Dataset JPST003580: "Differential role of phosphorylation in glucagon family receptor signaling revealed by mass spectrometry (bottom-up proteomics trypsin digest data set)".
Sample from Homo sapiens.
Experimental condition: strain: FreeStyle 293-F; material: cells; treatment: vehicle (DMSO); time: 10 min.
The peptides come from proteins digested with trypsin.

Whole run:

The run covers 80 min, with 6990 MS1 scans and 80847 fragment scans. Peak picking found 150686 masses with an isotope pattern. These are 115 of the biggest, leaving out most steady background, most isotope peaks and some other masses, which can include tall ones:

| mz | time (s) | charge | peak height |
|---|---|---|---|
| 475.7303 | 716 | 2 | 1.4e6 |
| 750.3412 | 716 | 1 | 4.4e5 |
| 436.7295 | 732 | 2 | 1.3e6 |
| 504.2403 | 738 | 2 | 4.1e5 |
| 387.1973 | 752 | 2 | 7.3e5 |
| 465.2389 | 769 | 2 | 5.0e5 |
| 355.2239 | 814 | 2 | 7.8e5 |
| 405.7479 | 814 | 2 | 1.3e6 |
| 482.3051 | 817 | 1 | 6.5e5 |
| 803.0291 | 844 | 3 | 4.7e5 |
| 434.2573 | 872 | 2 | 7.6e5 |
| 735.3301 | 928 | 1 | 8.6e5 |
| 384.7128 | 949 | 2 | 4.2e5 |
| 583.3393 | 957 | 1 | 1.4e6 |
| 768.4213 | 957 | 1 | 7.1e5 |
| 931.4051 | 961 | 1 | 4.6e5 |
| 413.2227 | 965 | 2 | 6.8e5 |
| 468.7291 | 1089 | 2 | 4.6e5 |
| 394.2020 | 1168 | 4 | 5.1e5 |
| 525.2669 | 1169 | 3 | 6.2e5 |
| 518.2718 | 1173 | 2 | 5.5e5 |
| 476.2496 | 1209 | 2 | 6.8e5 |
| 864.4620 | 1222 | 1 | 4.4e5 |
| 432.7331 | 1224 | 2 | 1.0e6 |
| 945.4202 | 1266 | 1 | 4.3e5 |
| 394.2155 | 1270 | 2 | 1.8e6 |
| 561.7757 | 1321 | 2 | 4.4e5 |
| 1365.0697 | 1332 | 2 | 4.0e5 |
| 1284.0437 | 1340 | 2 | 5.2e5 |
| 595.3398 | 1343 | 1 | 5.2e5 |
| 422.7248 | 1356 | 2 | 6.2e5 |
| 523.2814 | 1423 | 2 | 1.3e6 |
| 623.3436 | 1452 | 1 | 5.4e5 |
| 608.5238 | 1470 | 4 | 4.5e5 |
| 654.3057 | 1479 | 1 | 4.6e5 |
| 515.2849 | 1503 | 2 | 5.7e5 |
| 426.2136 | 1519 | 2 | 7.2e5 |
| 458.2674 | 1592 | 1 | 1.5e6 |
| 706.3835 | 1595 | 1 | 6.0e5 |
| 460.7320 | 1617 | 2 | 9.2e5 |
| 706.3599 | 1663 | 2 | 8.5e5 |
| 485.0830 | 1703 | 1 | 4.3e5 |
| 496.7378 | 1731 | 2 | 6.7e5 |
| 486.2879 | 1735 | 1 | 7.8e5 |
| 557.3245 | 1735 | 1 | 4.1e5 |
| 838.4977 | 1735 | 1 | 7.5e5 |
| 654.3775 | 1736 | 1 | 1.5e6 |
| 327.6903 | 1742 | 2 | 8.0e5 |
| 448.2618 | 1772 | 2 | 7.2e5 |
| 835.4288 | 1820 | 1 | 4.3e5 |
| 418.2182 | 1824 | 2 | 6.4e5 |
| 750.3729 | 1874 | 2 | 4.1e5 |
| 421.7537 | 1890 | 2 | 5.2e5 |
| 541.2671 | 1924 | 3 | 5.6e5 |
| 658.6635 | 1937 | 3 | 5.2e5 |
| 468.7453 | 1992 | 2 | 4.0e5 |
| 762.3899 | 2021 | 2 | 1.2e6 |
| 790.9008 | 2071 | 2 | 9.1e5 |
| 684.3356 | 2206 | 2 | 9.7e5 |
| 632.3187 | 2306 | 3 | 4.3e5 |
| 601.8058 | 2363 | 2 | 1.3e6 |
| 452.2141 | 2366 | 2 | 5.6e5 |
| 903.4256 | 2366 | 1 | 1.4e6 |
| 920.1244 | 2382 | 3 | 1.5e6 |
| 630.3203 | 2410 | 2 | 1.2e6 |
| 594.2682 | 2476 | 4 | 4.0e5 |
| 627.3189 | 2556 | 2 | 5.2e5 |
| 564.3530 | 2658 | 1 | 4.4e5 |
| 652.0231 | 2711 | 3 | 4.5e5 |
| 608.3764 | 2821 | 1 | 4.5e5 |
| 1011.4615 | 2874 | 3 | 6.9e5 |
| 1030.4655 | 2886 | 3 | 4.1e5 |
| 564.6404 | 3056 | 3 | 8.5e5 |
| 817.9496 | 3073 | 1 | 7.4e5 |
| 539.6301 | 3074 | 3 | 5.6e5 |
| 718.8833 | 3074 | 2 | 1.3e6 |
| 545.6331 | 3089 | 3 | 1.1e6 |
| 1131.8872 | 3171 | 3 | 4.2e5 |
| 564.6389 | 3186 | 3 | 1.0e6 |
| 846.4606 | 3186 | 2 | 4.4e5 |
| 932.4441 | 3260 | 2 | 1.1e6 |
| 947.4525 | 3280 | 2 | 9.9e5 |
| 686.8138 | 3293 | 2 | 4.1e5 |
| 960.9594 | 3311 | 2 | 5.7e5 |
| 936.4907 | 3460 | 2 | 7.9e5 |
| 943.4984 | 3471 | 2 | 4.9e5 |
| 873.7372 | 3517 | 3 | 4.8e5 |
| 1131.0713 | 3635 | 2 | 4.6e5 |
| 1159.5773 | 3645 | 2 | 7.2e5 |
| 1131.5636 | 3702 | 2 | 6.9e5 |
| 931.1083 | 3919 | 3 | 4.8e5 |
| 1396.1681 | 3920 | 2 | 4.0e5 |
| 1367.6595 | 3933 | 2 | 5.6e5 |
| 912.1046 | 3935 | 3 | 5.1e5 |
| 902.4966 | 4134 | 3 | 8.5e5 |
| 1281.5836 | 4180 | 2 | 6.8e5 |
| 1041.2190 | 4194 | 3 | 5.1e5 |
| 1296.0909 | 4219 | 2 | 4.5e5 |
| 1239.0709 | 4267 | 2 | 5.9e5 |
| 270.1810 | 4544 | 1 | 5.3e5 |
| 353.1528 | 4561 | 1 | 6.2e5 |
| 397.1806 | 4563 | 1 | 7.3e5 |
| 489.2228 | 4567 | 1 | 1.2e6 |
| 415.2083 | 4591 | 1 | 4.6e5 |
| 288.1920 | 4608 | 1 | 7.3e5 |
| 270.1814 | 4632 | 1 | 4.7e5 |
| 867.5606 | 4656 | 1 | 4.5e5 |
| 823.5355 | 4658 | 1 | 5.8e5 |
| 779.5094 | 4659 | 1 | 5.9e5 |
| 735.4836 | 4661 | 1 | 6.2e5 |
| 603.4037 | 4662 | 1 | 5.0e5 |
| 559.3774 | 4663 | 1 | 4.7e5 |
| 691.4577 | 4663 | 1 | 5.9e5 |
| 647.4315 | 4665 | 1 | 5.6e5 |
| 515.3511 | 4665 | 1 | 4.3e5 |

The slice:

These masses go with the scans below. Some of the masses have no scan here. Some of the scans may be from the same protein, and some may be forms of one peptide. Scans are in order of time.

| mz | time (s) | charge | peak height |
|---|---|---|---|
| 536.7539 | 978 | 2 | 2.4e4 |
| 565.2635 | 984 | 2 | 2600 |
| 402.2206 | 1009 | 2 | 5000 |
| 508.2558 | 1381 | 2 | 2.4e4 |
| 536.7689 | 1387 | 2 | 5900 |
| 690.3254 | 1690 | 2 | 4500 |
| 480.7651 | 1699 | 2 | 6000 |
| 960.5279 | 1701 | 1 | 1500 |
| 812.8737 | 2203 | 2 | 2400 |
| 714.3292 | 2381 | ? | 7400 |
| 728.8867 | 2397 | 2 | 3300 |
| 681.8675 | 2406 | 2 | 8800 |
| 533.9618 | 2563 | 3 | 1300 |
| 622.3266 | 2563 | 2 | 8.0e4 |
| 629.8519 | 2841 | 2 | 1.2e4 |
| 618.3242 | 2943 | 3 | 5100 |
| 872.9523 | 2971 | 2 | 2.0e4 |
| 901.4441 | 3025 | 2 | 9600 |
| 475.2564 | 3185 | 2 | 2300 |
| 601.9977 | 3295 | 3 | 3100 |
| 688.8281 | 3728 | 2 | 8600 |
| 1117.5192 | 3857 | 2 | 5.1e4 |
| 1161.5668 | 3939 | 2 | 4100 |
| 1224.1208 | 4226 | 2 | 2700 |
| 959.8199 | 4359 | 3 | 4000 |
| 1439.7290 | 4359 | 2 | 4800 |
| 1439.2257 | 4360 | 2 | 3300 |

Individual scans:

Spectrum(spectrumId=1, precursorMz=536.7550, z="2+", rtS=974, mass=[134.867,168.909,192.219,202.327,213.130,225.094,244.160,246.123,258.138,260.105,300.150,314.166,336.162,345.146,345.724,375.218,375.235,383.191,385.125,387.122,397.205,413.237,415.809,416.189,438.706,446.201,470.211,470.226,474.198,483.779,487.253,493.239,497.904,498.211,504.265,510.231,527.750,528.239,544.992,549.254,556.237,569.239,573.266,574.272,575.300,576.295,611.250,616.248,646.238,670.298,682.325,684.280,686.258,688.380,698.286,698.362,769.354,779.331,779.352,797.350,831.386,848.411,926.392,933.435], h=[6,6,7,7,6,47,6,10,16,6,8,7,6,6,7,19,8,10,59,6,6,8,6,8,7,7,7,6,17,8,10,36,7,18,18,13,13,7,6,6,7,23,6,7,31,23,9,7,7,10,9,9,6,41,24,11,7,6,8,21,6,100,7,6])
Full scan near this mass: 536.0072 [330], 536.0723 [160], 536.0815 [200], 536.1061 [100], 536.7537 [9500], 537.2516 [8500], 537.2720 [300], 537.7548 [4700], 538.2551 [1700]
Plausible peptides: {"SHC(+57.02)IAEVEK": "confident"}
Matched peaks:
848.41: y7
385.13: b3
225.09: b2
688.38: y6
493.24: y8++
575.30: y5
698.29: b6
569.24: b5
797.35: b7
375.22: y3
504.27: y4
498.21: b4
474.20: int(C(+57.02)IAE)
258.14: y2-H2O
527.75: p-H2O++
779.35: b7-H2O
413.24: int(IAEV)
416.19: y7-NH3++
300.15: int(AEV)
528.24: p-NH3++
926.39: b8
470.21: a4
314.17: int(IAE)
769.35: a7
831.39: y7-NH3

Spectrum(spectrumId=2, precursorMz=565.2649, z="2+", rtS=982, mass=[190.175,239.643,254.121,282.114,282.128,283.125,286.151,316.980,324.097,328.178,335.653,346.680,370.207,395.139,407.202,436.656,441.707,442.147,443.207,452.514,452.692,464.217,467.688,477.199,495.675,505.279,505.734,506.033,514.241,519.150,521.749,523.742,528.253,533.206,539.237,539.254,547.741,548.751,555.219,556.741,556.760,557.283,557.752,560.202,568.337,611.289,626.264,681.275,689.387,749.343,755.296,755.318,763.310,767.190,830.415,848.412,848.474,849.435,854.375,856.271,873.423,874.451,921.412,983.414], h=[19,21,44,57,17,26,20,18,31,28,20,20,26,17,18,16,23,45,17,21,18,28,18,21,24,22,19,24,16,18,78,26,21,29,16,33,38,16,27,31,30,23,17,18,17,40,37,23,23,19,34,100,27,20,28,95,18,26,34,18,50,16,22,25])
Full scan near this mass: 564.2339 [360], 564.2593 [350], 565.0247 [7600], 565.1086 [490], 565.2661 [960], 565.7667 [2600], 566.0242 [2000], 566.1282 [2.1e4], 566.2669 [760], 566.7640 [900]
Relative to scan 1, the neutral mass is about 57.02 Da heavier. The peaks in common include that scan's y7. Shifted by that mass: that scan's b2 to 282.11, b3 to 442.15, b5 to 626.26, b7 to 854.38, b8 to 983.41.
Plausible peptides: {"SH(+57.02)C(+57.02)IAEVEK": "leaning"}
Matched peaks:
848.41: y7
521.75: y8++
282.11: b2
442.15: b3
254.12: a2
626.26: b5
854.38: b7
983.41: b8
557.28: y5-H2O
539.24: int(H(+57.02)C(+57.02)IA)

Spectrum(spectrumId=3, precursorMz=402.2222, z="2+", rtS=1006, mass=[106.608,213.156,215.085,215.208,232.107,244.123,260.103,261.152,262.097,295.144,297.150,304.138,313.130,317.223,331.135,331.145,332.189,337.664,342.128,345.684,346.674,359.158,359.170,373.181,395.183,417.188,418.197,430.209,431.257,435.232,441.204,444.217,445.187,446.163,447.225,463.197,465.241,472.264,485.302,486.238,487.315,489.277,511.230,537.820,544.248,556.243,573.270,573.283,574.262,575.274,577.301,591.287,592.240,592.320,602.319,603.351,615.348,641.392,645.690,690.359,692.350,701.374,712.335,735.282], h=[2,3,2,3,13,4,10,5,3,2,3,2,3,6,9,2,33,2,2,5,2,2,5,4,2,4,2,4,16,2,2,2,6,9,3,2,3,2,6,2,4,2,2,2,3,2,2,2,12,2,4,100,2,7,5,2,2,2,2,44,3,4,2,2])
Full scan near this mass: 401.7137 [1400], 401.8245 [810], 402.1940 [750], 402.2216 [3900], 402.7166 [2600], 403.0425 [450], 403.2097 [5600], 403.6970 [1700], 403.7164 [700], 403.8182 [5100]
Plausible peptides: {"IVC(+57.02)VANK": "confident"}
Matched peaks:
591.29: y5
690.36: y6
332.19: y3
431.26: y4
232.11: int(VC(+57.02)-CO)
574.26: y5-NH3
260.10: int(VC(+57.02))
345.68: y6++
359.17: int(VC(+57.02)V)
261.15: y2
373.18: b3
244.12: y2-NH3
430.21: int(VC(+57.02)VA)
213.16: b2
472.26: b4

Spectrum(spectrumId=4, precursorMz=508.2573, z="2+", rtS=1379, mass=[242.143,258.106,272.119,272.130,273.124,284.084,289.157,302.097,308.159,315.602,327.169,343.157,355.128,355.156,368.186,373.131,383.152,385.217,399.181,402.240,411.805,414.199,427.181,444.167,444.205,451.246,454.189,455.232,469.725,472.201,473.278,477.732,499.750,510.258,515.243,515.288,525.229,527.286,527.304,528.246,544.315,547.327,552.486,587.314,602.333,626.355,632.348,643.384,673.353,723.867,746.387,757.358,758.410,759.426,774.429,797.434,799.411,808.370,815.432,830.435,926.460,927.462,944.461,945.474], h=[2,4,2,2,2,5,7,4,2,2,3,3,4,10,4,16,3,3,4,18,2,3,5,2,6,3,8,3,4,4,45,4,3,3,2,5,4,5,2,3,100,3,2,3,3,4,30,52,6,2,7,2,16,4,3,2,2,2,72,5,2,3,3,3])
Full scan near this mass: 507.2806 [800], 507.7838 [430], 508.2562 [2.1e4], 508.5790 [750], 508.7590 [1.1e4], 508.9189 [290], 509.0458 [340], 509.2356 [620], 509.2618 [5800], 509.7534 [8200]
Plausible peptides: {"AEGDVAALNR": "confident"}
Matched peaks:
544.32: y5
815.43: y8
643.38: y6
473.28: y4
402.24: y3
373.13: b4
758.41: y7
454.19: b5-H2O
289.16: y2
444.21: a5
284.08: int(EGD-H2O)
527.29: y5-NH3
525.23: b6-H2O
302.10: int(EGD)
355.13: b4-H2O
258.11: b3
472.20: b5
626.36: y6-NH3
343.16: int(GDVA)
927.46: y9-NH3
944.46: y9
499.75: p-NH3++
385.22: y3-NH3
926.46: y9-H2O
272.13: y2-NH3
797.43: y8-H2O

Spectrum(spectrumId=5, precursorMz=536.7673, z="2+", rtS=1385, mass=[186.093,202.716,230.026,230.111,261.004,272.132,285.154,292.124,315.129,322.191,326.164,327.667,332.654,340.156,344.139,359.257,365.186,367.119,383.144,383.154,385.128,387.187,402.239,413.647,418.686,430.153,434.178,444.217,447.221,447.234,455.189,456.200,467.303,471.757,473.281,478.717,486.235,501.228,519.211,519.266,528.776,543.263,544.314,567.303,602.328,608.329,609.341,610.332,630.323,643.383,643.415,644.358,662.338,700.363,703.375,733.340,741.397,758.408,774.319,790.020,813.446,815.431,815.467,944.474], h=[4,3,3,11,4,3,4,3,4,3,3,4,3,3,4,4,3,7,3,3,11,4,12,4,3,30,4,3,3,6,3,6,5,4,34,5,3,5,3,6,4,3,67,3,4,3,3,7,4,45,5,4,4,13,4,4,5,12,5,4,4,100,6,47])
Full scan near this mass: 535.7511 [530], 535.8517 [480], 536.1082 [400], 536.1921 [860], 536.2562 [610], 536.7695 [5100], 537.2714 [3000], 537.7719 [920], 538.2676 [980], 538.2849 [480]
Compared with scan 4, the neutral mass is about 57.02 Da heavier. Recurring here: scan 4's y3, y4, y5, y6, y7, y8 and y9. Moved by the same mass: scan 4's b3 to 315.13, b4 to 430.15.
Plausible peptides: {"(+57.02)-AEGDVAALNR": "fairly confident"}
Matched peaks:
815.43: y8
544.31: y5
944.47: y9
643.38: y6
473.28: y4
430.15: b4
402.24: y3
758.41: y7
230.11: a2
315.13: b3
272.13: y2-NH3
322.19: y6++

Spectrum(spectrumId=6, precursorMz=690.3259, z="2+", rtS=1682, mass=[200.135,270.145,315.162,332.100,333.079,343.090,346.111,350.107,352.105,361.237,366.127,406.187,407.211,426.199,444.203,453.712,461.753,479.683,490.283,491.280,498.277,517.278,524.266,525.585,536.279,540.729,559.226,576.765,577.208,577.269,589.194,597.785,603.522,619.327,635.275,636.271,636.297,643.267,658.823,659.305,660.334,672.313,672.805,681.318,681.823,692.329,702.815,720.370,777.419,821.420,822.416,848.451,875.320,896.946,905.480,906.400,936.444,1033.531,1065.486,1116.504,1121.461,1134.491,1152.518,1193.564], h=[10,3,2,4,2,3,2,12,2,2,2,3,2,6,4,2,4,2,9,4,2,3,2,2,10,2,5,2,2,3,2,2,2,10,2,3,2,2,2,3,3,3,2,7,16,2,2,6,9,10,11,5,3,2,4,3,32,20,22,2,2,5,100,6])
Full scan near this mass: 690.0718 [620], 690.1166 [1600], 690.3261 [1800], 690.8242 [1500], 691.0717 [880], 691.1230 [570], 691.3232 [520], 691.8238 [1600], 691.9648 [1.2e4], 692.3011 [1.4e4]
Plausible peptides: {"(+57.02)-GLSEDTTEETLK": "leaning"}
Matched peaks:
1152.52: y10
936.44: y8
1065.49: y9
619.33: y5
821.42: y7
200.14: a2
490.28: y4
681.32: p-H2O++
426.20: b4-H2O
720.37: y6
559.23: b5
1134.49: y10-H2O
444.20: b4
577.27: y10++ iso1
315.16: b3
361.24: y3
576.77: y10++

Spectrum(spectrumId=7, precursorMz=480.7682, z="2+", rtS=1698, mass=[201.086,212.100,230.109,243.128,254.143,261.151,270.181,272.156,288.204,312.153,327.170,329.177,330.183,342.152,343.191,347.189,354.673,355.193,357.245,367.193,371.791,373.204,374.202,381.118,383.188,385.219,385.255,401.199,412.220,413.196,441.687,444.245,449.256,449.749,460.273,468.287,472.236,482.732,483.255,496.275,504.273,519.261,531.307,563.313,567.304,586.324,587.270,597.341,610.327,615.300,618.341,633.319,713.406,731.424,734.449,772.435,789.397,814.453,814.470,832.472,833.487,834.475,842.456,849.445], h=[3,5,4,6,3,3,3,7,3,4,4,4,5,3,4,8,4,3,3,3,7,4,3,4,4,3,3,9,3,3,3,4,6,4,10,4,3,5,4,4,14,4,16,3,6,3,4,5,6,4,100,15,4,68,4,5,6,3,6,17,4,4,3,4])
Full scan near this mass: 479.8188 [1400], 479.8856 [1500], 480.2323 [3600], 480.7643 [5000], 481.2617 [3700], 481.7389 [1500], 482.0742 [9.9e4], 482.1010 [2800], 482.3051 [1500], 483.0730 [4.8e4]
Plausible peptides: {"(+57.02)-ATISALEAK": "fairly confident"}
Matched peaks:
618.34: y6
731.42: y7
832.47: y8
531.31: y5
460.27: y4
401.20: int(SALE)
347.19: y3
272.16: int(ISA)
212.10: b2-H2O
329.18: y3-H2O
373.20: int(TISA)
343.19: b3
713.41: y7-H2O
230.11: b2
483.26: b5-H2O
412.22: b4-H2O
814.45: y8-H2O
201.09: int(EA)

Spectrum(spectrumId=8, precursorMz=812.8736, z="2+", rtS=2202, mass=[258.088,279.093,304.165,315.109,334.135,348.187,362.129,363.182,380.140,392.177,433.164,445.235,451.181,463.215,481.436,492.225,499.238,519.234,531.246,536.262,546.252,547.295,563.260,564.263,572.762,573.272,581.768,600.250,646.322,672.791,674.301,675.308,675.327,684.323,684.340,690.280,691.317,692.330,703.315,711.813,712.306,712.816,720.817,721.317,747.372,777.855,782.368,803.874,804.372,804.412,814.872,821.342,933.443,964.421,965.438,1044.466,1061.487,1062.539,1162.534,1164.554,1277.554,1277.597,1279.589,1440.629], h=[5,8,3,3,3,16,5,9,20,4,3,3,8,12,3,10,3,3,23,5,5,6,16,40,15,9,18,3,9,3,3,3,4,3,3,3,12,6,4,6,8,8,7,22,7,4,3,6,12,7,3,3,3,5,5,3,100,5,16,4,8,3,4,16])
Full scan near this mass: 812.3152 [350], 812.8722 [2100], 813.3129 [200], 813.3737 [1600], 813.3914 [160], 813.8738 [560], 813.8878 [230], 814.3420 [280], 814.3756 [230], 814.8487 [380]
Plausible peptides: {"AIYDTPC(+57.02)IQAESEK": "confident"}
Matched peaks:
1061.49: y9
564.26: b5
531.25: y9++
380.14: int(YDT)
581.77: y10++
563.26: y5
348.19: b3
1440.63: y12
1162.53: y10
572.76: y10-H2O++
691.32: y6
463.22: b4
804.37: p-NH3++
492.23: y4
363.18: y3
279.09: int(YD)
712.31: y12-NH3++
1277.55: y11
720.82: y12++
804.41: y7
711.81: y12-H2O++
803.87: p-H2O++
536.26: a5
546.25: b5-H2O
964.42: y8
362.13: int(YDT-H2O)
258.09: int(PC(+57.02))
392.18: int(IYD)
821.34: b7
1044.47: b9-H2O
674.30: y6-NH3

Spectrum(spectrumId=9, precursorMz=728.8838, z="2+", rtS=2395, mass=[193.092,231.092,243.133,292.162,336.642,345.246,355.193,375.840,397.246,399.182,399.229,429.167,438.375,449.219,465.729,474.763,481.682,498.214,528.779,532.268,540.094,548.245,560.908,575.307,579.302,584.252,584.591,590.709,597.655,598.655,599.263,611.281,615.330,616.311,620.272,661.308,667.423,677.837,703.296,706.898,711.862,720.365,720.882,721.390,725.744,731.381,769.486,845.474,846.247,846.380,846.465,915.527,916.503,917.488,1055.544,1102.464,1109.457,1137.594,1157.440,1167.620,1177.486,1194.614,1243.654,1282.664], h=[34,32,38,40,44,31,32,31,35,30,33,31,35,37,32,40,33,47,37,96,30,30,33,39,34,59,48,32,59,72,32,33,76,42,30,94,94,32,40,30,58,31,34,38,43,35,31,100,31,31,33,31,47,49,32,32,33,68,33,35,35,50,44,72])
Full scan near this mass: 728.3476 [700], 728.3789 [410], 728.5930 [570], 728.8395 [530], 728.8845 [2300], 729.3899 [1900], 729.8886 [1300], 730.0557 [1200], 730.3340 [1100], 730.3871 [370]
Plausible peptides: {"(+57.02)-RIQLVEEELDR": "fairly confident"}
Matched peaks:
532.27: y4
661.31: y5
667.42: b5
1282.66: b10
1243.65: y10
575.31: b9-H2O++
1167.62: b9
720.37: p-NH3++

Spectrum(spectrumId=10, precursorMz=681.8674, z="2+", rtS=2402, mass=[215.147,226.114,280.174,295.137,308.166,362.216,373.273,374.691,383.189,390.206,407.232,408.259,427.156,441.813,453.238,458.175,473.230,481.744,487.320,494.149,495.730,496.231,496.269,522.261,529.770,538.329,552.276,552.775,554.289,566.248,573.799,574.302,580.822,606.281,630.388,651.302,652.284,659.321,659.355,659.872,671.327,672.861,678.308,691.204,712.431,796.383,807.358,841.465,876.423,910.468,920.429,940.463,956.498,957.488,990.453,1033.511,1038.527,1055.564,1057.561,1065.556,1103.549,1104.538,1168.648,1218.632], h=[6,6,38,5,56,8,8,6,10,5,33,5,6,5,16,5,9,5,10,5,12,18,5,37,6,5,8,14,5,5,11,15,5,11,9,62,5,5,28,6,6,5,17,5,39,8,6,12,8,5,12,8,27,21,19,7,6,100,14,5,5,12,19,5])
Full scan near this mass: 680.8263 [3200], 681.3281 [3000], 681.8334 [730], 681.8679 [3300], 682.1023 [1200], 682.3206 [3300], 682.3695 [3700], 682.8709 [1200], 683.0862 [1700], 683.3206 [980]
Plausible peptides: {"(+57.02)-HLVDEPQNLIK": "tentative", "H(+57.02)LVDEPQNLIK": "tentative"}
The doubt is over which residue is modified.
Matched peaks (top candidate):
1055.56: y9
651.30: b5
308.17: b2
712.43: y6
280.17: a2
522.26: b4
407.23: b3
956.50: y8
990.45: b8
1168.65: y10
453.24: int(PQNL)
841.47: y7
495.73: b8++
487.32: y4
552.28: b9++
373.27: y3
876.42: b7
374.69: b6++
1038.53: y9-NH3
1103.55: b9
672.86: p-H2O++

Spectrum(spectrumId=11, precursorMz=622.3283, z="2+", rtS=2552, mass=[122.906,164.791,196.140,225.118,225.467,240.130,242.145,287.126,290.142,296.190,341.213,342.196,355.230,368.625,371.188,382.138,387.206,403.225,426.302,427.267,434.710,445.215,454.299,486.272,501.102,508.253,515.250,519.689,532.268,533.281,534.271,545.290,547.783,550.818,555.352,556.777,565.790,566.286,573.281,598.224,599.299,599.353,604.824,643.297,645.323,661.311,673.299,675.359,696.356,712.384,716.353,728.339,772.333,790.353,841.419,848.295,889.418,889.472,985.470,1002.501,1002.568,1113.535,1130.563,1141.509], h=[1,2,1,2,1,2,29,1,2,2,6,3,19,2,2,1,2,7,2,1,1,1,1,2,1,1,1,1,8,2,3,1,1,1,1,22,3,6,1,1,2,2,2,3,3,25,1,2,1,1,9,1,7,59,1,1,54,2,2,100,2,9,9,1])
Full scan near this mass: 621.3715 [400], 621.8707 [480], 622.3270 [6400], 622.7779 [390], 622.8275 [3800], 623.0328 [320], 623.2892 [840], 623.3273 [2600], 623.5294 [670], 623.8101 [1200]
Plausible peptides: {"IQLVEEELDR": "confident"}
Matched peaks:
1002.50: y8
790.35: y6
889.42: y7
242.15: b2
661.31: y5
556.78: y9-H2O++
355.23: b3
1113.54: y9-NH3
1130.56: y9
532.27: y4
403.23: y3
772.33: y6-H2O
341.21: int(QLV)
643.30: y5-H2O
565.79: y9++
225.12: b2-NH3
290.14: y2
426.30: a4
985.47: y8-NH3
712.38: b6
454.30: b4
841.42: b7
515.25: y4-NH3
445.22: y7++

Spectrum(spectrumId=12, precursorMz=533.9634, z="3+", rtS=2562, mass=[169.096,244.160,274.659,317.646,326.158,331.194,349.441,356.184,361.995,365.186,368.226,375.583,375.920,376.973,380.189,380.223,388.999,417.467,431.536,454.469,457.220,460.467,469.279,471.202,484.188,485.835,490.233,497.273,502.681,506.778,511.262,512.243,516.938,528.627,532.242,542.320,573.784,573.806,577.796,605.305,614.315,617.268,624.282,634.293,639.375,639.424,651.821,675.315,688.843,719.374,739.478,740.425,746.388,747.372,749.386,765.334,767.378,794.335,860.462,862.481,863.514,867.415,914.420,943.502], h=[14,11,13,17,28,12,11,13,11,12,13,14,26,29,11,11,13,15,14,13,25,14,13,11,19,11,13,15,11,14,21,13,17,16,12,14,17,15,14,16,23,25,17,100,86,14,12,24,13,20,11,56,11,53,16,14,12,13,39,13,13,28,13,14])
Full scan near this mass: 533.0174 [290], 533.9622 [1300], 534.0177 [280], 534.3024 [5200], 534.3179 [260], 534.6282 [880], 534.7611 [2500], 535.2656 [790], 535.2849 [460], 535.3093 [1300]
Plausible peptides: {"(+57.02)-QRYEILTPNAIPK": "tentative"}
Matched peaks:
634.29: b4
639.38: y6
740.43: y7
747.37: b5
860.46: b6
617.27: b4-NH3
719.37: a5
317.65: b4++
577.80: b9-H2O++
943.50: b7-H2O
542.32: y5
365.19: b5-H2O++
244.16: y2

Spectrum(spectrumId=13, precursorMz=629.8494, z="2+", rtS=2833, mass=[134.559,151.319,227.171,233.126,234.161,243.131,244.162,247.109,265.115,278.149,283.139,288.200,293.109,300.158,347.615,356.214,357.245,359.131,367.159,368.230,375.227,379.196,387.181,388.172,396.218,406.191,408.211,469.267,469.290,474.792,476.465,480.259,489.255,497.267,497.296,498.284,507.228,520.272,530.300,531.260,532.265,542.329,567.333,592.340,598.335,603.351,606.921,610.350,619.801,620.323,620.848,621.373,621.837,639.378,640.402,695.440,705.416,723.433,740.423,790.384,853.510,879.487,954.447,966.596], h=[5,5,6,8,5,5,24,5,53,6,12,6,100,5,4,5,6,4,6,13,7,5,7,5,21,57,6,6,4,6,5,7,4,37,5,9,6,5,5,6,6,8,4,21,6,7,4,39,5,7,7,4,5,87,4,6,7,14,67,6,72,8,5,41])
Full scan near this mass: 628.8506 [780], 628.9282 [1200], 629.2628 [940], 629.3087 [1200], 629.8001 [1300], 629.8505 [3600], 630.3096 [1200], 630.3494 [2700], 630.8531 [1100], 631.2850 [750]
Plausible peptides: {"YEILTPNAIPK": "confident"}
Matched peaks:
293.11: b2
639.38: y6
853.51: y8
740.42: y7
406.19: b3
265.12: a2
966.60: y9
244.16: y2
396.22: int(PNAI)
283.14: int(PNA)
542.33: y5
620.32: b5
620.85: p-H2O++
357.25: y3
474.79: y9-H2O++
227.17: int(IL)
243.13: int(EI)
356.21: int(EIL)

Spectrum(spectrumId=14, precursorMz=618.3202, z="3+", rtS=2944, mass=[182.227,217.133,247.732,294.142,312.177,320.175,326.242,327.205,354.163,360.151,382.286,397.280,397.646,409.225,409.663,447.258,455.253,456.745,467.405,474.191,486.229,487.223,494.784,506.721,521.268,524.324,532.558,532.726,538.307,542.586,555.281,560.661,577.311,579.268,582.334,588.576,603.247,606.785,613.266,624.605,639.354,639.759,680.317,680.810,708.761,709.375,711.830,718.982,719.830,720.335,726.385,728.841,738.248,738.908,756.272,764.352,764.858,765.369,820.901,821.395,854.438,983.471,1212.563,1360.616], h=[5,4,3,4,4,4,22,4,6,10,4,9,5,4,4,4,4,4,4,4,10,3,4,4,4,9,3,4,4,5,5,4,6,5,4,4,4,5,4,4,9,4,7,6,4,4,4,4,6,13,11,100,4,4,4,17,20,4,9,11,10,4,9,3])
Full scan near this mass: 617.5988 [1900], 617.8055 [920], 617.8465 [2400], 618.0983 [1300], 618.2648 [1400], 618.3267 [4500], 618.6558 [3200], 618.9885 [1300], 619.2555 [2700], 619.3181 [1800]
Plausible peptides: {"VILAPFDNEQSDLVHR": "confident"}
Matched peaks:
728.84: y12++
326.24: b3
764.86: y13++ iso1
764.35: y13++
720.34: y12-NH3++
726.39: y6
360.15: int(PFD)
854.44: y7
1212.56: y10
639.35: y5
524.32: y4
397.28: b4
820.90: y14++
680.32: y11++
719.83: y12-H2O++
606.79: y10++
312.18: y2
709.38: y6-NH3
983.47: y8

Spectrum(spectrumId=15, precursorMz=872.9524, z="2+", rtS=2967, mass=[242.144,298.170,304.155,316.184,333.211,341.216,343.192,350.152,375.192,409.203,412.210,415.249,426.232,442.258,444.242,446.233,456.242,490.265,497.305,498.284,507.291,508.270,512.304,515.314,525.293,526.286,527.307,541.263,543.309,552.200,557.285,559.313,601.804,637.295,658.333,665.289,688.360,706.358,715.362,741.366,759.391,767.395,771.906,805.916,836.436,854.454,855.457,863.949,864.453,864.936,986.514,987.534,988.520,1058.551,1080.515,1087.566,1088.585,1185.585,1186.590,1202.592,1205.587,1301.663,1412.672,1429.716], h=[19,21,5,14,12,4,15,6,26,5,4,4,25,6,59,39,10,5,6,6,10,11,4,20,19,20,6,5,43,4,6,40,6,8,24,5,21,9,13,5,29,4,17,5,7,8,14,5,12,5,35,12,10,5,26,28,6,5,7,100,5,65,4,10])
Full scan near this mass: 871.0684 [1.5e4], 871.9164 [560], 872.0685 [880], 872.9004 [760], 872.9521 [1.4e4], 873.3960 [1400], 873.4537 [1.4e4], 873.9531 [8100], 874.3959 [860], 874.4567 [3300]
Plausible peptides: {"TTLQVDTLNAELAAER": "confident"}
Matched peaks:
1202.59: y11
1301.66: y12
444.24: b4
543.31: b5
559.31: y5
446.23: y4
986.51: b9
759.39: b7
1087.57: y10
375.19: y3
426.23: b4-H2O
658.33: b6
688.36: y6
298.17: b3-H2O
526.29: b5-NH3
515.31: a5
525.29: b5-H2O
771.91: y14++
343.19: int(TLQ)
316.18: b3
715.36: y13++
456.24: int(LQVD)
1429.72: y13
706.36: y13-H2O++
854.45: b8-H2O
1186.59: b11
601.80: y11++
741.37: b7-H2O
304.16: y2
863.95: p-H2O++
1185.59: y11-NH3
1412.67: y13-NH3
341.22: int(LQV)

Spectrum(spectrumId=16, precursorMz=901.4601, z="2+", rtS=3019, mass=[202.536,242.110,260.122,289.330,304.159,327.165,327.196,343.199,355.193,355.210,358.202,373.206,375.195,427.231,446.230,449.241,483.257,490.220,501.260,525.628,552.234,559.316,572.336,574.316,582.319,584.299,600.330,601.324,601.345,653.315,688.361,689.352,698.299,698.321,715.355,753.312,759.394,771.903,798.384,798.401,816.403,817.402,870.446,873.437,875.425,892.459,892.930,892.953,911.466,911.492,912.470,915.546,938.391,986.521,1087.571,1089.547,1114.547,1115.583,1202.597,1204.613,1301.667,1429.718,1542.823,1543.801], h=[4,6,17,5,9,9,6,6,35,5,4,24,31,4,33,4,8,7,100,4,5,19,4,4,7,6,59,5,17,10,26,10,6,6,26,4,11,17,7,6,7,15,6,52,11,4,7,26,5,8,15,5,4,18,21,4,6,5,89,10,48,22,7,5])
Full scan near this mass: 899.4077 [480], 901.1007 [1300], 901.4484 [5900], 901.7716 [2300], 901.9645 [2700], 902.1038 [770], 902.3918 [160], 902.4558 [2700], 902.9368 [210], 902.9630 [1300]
Compared with scan 15, this peptide measures about 57.02 Da heavier. The peaks in common include scan 15's y4, y5, y6, y10, y11, y12, y13 and y14++. Moved by the same mass: that scan's b3 to 373.21, b4 to 501.26, b5 to 600.33, b6 to 715.36, b7 to 816.40.
Plausible peptides: {"(+57.02)-TTLQVDTLNAELAAER": "leaning"}
Matched peaks:
501.26: b4
1202.60: y11
600.33: b5
873.44: y8
1301.67: y12
355.19: b3-H2O
446.23: y4
375.20: y3
688.36: y6
892.95: p-NH3++
715.36: b6
373.21: b3
1429.72: y13
1087.57: y10
559.32: y5
986.52: y9
260.12: b2
771.90: y14++
912.47: b8-NH3
759.39: y7
304.16: y2
483.26: b4-H2O
582.32: b5-H2O
816.40: b7
242.11: b2-H2O
698.32: b6-NH3
798.40: b7-H2O
911.47: b8-H2O
892.46: p-H2O++
572.34: a5

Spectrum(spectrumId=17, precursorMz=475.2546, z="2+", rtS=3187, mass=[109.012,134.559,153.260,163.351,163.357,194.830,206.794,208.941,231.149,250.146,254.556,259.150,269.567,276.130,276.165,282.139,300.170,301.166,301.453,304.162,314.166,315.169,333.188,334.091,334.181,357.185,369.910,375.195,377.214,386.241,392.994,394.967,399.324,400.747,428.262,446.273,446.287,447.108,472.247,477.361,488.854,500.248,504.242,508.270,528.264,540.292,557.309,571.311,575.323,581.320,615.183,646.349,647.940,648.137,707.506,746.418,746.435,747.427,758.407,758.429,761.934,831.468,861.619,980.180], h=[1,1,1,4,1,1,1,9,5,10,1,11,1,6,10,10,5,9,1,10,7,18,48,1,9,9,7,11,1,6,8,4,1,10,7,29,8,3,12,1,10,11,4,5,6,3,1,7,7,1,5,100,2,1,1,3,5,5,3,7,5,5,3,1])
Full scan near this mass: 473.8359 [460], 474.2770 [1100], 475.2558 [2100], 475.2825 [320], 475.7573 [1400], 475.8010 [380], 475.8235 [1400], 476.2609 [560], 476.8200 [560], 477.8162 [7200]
Plausible peptides: {"(+57.02)-FVAELWK": "doubtful"}
Matched peaks:
646.35: y5
333.19: y2
446.27: y3
315.17: y5-NH3++
375.20: b3
500.25: int(AELW)
304.16: b2
276.17: a2
357.19: b3-H2O
428.26: y3-H2O
314.17: int(AEL)
575.32: y4
300.17: int(LW)
504.24: b4
557.31: y4-H2O

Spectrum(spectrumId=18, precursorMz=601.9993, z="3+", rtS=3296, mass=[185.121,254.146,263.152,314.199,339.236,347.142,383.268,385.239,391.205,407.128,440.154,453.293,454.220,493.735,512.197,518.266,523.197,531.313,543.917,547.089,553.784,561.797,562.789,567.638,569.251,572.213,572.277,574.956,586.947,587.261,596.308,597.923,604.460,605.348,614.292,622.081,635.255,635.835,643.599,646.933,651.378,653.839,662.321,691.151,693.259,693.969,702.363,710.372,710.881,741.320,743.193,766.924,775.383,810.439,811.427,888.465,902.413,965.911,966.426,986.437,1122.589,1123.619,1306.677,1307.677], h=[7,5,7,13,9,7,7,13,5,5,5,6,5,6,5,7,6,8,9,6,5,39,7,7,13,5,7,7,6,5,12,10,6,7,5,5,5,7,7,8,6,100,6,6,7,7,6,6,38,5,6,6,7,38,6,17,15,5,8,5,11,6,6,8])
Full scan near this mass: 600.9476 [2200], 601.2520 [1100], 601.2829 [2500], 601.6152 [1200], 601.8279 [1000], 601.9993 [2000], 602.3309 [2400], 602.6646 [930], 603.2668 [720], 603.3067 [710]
Plausible peptides: {"AISLLPSPHLDEVGISR": "fairly confident"}
Matched peaks:
653.84: y12++
561.80: y10++
810.44: y15++
888.47: y8
385.24: b4
596.31: y11-H2O++
1122.59: y10
1307.68: y12 iso1
775.38: y7
710.37: y13++
1306.68: y12
766.92: y14++
254.15: b3-H2O

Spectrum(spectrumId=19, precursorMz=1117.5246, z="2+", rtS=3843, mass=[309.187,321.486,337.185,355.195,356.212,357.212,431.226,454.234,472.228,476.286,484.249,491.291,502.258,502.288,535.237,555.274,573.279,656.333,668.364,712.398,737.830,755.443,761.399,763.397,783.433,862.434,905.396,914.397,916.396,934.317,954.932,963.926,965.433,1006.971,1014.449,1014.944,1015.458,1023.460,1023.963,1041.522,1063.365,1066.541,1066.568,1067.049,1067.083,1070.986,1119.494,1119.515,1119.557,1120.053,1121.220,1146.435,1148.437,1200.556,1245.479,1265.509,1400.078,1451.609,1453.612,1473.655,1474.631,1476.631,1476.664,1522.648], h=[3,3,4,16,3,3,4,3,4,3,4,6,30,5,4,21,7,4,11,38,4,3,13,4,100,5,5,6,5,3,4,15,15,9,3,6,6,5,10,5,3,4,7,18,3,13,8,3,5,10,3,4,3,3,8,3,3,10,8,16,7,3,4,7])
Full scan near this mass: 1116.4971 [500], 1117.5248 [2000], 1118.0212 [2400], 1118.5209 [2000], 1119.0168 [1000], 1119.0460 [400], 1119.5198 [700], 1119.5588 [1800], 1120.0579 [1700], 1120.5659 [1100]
Plausible peptides: {"APSVFPLAPC(+57.02)C(+57.02)GDTPSSTVTLG": "fairly confident"}
Matched peaks:
783.43: b8
712.40: b7
502.26: b5
1473.66: b14
355.20: b4
761.40: y8
1451.61: y14
1522.65: y15
862.43: y9
337.19: b4-H2O
431.23: int(PSVF)
484.25: b5-H2O
755.44: a8
1200.56: b11

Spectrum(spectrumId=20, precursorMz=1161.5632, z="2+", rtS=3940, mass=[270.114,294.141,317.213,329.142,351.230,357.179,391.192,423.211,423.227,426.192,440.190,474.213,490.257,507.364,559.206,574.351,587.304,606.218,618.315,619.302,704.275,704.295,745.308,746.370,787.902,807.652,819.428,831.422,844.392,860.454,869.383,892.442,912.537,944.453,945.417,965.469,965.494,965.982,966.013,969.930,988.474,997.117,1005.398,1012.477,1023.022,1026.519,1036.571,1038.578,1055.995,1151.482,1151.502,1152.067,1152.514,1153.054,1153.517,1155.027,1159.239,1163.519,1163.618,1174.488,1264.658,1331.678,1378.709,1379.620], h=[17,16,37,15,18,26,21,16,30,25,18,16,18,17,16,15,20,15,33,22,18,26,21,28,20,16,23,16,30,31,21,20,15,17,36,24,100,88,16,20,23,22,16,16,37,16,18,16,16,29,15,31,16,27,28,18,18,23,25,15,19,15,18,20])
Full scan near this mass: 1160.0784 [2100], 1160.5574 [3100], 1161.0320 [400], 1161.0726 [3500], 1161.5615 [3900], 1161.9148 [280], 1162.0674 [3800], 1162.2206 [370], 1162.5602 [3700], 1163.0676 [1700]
Plausible peptides: {"IGSSELQEFC(+57.02)PTILQQLDSR selected as M+1": "doubtful", "IGSSELQEFC(+57.02)PTILQQ(+0.98)LDSR": "doubtful", "IGSSELQEFC(+57.02)PTILQ(+0.98)QLDSR": "doubtful"}
Matched peaks (top candidate):
618.32: y5
1152.07: p-H2O++
844.39: b8
746.37: y6
587.30: b6
490.26: y4
1152.51: b10 iso1
474.21: b5
1151.50: b10

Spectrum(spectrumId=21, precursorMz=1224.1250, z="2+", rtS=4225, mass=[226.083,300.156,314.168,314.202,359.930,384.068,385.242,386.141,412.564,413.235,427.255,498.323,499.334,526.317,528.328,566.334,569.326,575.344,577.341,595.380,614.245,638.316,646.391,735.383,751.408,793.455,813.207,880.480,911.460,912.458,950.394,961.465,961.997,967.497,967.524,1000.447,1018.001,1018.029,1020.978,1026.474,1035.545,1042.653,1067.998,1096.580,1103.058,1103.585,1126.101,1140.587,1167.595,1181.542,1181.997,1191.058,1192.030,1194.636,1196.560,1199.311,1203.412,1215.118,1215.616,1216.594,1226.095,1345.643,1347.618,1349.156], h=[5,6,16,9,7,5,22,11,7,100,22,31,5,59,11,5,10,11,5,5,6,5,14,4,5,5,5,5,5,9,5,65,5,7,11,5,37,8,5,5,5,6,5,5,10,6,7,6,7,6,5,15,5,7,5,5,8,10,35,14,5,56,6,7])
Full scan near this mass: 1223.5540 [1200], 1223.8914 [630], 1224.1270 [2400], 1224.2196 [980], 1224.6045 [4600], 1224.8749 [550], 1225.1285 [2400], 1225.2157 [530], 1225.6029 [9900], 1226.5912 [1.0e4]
Plausible peptides: {"IEAVLPQC(+57.02)DLNNLSSFATSVLR": "confident"}
Matched peaks:
413.24: b4
961.47: y17++
526.32: b5
1018.00: y18++
1215.62: p-NH3++
498.32: a5
385.24: a4
314.17: b3
646.39: y6
967.52: y9
575.34: y5
1215.12: p-H2O++
1103.06: y20++
1194.64: y11
793.46: y7
911.46: b8
880.48: y8
1026.47: b9

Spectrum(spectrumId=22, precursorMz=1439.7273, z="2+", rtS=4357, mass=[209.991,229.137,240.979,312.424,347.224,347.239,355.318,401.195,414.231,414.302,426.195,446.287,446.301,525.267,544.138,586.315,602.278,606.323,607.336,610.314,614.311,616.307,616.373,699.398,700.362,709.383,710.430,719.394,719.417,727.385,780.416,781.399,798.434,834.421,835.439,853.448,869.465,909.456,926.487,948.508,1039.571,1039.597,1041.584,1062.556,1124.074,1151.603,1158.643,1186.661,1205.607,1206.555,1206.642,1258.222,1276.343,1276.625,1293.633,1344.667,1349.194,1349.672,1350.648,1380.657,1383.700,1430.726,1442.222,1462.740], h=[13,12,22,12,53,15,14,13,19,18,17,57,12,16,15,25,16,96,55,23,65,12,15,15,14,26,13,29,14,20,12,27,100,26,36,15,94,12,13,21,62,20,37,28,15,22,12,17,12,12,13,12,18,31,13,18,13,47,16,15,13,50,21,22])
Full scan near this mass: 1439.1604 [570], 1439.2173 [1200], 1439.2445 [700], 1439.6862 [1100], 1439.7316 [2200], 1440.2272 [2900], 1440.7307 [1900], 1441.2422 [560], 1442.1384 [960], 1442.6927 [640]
Plausible peptides: {"NLVSEAIAAGIFNDLGSGSNIDLC(+57.02)VISK selected as M+1": "fairly confident"}
Matched peaks:
798.43: b8
606.32: y5
869.47: b9
614.31: b6
1039.57: b11
347.22: y3
1430.73: p-NH3++
1349.67: y13
781.40: b8-NH3
709.38: b7-H2O
834.42: y7
586.32: a6
1462.74: y14
727.39: b7
414.23: b4
1186.66: b12
525.27: b5-H2O
1124.07: y22-NH3++
699.40: a7
719.42: y6
926.49: b10
780.42: b8-H2O
1158.64: a12
909.46: b10-NH3
446.30: y4
1205.61: y11

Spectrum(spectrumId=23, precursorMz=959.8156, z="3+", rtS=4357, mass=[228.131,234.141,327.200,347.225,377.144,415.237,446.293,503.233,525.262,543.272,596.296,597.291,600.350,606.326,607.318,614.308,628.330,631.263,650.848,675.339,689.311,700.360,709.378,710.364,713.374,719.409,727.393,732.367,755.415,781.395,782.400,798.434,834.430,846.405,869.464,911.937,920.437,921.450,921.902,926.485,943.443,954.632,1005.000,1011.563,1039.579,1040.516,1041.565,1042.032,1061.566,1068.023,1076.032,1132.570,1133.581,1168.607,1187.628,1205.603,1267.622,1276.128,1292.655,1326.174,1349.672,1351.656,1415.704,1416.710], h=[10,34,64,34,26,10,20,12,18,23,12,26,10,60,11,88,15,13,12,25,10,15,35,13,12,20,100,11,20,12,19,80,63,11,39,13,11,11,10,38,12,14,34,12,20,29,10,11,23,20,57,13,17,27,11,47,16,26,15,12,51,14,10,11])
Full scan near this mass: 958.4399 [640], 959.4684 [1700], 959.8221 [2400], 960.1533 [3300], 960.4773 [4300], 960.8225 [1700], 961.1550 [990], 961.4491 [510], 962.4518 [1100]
Plausible peptides: {"NLVSEAIAAGIFNDLGSGSNIDLC(+57.02)VISK": "confident"}
Matched peaks:
727.39: b7
614.31: b6
798.43: b8
327.20: b3
834.43: y7
606.33: y5
1076.03: y21++
1349.67: y13
1205.60: y11
869.46: b9
926.49: b10
709.38: b7-H2O
1005.00: y19++
234.14: y2
347.23: y3
1040.52: y20++
1168.61: b12-H2O
377.14: int(FND)
597.29: b6-NH3
1276.13: y25++
675.34: y13++
543.27: b5
1061.57: y9
719.41: y6
446.29: y4
1039.58: b11
525.26: b5-H2O
1267.62: y25-NH3++
1292.66: y12
710.36: b7-NH3
1132.57: y22++
781.40: b8-NH3
596.30: b6-H2O
1416.71: b14 iso1
846.41: y16++
228.13: b2
1415.70: b14

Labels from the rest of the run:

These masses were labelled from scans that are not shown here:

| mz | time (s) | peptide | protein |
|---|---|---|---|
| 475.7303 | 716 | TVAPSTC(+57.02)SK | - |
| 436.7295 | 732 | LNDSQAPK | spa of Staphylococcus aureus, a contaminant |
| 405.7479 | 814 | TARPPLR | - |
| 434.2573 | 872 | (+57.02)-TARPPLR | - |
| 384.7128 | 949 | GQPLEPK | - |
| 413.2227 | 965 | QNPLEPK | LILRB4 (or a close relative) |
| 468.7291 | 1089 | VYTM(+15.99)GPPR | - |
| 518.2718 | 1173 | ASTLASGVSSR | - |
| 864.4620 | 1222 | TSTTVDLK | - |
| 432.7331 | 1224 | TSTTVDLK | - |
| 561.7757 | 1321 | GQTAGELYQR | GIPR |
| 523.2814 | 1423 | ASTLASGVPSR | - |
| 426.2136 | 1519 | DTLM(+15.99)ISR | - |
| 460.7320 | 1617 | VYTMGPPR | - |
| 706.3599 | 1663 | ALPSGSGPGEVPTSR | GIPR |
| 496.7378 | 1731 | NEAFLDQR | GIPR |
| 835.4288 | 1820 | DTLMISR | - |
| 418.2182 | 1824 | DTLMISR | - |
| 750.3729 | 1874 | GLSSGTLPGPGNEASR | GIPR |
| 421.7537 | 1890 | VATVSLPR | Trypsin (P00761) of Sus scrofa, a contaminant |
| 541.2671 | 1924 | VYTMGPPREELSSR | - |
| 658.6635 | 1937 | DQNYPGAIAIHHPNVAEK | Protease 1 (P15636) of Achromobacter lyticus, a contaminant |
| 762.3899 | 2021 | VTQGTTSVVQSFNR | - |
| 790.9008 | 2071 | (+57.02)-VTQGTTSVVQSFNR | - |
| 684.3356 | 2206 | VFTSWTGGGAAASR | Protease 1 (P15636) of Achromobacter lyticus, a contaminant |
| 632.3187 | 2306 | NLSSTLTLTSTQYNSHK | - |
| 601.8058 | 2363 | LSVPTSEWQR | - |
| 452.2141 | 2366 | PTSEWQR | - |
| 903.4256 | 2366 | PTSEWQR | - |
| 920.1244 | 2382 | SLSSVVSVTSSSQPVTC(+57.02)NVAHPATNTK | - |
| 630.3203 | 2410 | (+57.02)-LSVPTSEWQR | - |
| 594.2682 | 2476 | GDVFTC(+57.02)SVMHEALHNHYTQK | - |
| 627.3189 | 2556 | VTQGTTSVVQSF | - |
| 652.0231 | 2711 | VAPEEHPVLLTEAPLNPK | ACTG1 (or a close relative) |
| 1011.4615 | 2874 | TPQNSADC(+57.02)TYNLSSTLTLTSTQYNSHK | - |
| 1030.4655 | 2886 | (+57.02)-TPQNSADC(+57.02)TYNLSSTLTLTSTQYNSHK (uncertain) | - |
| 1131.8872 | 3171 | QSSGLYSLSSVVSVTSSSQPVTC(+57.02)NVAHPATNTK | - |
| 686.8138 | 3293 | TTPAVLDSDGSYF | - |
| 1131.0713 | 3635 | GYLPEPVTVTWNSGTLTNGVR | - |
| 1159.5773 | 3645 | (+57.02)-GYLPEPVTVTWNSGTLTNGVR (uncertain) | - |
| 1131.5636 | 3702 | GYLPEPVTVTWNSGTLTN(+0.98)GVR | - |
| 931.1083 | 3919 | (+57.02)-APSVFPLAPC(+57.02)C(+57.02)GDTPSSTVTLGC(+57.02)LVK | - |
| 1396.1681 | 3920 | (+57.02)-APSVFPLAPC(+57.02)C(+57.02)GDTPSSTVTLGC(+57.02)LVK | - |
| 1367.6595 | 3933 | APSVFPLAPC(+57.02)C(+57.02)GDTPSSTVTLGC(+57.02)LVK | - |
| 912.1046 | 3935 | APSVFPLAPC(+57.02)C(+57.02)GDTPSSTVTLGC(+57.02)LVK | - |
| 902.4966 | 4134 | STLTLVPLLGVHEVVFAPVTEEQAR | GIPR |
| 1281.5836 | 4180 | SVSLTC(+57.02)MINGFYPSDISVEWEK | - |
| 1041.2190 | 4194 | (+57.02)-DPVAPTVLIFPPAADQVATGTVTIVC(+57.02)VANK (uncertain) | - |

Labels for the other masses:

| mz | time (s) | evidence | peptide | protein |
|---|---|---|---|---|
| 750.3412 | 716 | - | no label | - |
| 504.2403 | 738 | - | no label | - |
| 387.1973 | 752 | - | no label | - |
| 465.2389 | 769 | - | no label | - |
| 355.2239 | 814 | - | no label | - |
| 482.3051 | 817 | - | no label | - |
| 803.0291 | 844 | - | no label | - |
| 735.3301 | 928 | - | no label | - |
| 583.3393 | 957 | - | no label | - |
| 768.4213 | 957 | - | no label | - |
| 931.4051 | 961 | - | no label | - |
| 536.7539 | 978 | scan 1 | SHC(+57.02)IAEVEK | ALB of Bos taurus, a contaminant |
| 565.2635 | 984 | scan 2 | SH(+57.02)C(+57.02)IAEVEK (uncertain) | ALB of Bos taurus, a contaminant, if the peptide is right |
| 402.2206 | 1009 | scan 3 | IVC(+57.02)VANK | - |
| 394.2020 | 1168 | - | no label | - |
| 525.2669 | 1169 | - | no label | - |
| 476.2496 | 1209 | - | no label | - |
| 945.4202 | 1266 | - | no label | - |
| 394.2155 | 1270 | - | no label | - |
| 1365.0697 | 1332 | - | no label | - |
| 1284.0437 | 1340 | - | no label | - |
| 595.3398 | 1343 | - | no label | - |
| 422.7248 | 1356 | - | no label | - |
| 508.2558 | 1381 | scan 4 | AEGDVAALNR | TPM4 |
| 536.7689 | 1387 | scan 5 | (+57.02)-AEGDVAALNR | TPM4 |
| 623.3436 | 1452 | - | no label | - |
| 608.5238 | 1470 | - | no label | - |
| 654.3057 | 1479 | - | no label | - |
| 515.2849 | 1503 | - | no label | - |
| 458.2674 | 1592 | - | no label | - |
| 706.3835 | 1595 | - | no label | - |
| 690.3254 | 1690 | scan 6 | (+57.02)-GLSEDTTEETLK (uncertain) | NCL, if the peptide is right |
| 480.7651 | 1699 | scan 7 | (+57.02)-ATISALEAK | MYH10 |
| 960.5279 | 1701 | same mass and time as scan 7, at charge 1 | (+57.02)-ATISALEAK | MYH10 |
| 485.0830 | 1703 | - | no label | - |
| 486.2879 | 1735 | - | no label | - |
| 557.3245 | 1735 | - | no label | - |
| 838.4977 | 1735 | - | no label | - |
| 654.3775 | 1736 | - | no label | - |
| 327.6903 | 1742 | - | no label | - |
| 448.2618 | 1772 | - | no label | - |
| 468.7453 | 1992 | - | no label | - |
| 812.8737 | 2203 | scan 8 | AIYDTPC(+57.02)IQAESEK | PSMD12 |
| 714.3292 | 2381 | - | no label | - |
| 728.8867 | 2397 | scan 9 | (+57.02)-RIQLVEEELDR | TPM4 (or a close relative) |
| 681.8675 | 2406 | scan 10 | (+57.02)-HLVDEPQNLIK (site uncertain) | ALB of Bos taurus, a contaminant |
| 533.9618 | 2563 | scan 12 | (+57.02)-QRYEILTPNAIPK (only a guess) | MYH10 (or a close relative), if the peptide is right |
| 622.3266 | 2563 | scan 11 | IQLVEEELDR | TPM4 (or a close relative) |
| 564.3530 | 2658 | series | likely an ethoxylated polymer, in a series 44.026 Da apart in neutral mass | - |
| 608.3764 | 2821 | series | likely an ethoxylated polymer, in a series 44.026 Da apart in neutral mass | - |
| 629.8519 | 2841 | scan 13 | YEILTPNAIPK | MYH10 (or a close relative) |
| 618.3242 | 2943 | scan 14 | VILAPFDNEQSDLVHR | PSMD12 |
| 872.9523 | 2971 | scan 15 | TTLQVDTLNAELAAER | MYH10 |
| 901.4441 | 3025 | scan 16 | (+57.02)-TTLQVDTLNAELAAER (uncertain) | MYH10, if the peptide is right |
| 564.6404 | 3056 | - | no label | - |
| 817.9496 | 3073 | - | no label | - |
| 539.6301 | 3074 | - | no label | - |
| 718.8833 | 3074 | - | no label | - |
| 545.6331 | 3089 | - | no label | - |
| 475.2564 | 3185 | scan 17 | (+57.02)-FVAELWK (only a guess) | MYH10, if the peptide is right |
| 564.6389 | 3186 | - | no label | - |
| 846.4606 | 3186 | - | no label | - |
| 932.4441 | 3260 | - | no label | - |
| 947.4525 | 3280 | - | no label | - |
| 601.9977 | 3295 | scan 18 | AISLLPSPHLDEVGISR | FASTKD1 |
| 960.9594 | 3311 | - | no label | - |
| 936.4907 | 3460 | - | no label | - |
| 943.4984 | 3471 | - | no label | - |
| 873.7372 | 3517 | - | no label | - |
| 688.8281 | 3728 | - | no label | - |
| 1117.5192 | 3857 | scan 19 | APSVFPLAPC(+57.02)C(+57.02)GDTPSSTVTLG | - |
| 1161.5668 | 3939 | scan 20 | IGSSELQEFC(+57.02)PTILQQLDSR selected as M+1 (only a guess) | SLC39A14, if the peptide is right |
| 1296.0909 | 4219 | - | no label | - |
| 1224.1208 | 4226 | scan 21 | IEAVLPQC(+57.02)DLNNLSSFATSVLR | FASTKD1 |
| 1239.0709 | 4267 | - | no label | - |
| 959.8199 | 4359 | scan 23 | NLVSEAIAAGIFNDLGSGSNIDLC(+57.02)VISK | PSMB7 |
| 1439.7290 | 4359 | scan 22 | NLVSEAIAAGIFNDLGSGSNIDLC(+57.02)VISK selected as M+1 | PSMB7 |
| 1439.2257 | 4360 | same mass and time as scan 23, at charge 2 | NLVSEAIAAGIFNDLGSGSNIDLC(+57.02)VISK | PSMB7 |
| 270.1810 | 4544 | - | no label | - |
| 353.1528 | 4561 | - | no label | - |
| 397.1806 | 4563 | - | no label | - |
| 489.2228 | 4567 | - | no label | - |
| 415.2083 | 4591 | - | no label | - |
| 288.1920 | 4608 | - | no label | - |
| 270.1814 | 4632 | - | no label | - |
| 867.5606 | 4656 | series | likely an ethoxylated polymer, in a series 44.026 Da apart in neutral mass | - |
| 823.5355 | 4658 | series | likely an ethoxylated polymer, in a series 44.026 Da apart in neutral mass | - |
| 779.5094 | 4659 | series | likely an ethoxylated polymer, in a series 44.026 Da apart in neutral mass | - |
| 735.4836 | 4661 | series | likely an ethoxylated polymer, in a series 44.026 Da apart in neutral mass | - |
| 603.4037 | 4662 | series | likely an ethoxylated polymer, in a series 44.026 Da apart in neutral mass | - |
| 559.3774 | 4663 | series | likely an ethoxylated polymer, in a series 44.026 Da apart in neutral mass | - |
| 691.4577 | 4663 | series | likely an ethoxylated polymer, in a series 44.026 Da apart in neutral mass | - |
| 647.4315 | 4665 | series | likely an ethoxylated polymer, in a series 44.026 Da apart in neutral mass | - |
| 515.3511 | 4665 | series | likely an ethoxylated polymer, in a series 44.026 Da apart in neutral mass | - |

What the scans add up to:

- Scans 1 and 10: 2 peptides of Albumin (ALB, P02769, Bos taurus), a common contaminant. These scans cover residues 310-318 and 402-412 of its 607 residues. Scan 2 may belong here too.
- Scans 4, 5, 9 and 11: 3 peptides of Tropomyosin alpha-4 chain (TPM4, P67936). These scans cover residues 45-65 of its 248 residues. 2 of the peptides could also come from a close relative.
- Scans 7, 13 and 15: 3 peptides of Myosin-10 (MYH10, P35580). These scans cover residues 728-738, 1762-1777 and 1814-1822 of its 1976 residues. 1 of the peptides could also come from a close relative. Scans 12, 16 and 17 may belong here too.
- Scans 8 and 14: 2 peptides of 26S proteasome non-ATPase regulatory subunit 12 (PSMD12, O00232). These scans cover residues 249-262 and 274-289 of its 456 residues.
- Scans 18 and 21: 2 peptides of FAST kinase domain-containing protein 1, mitochondrial (FASTKD1, Q53R41). These scans cover residues 422-460 of its 847 residues.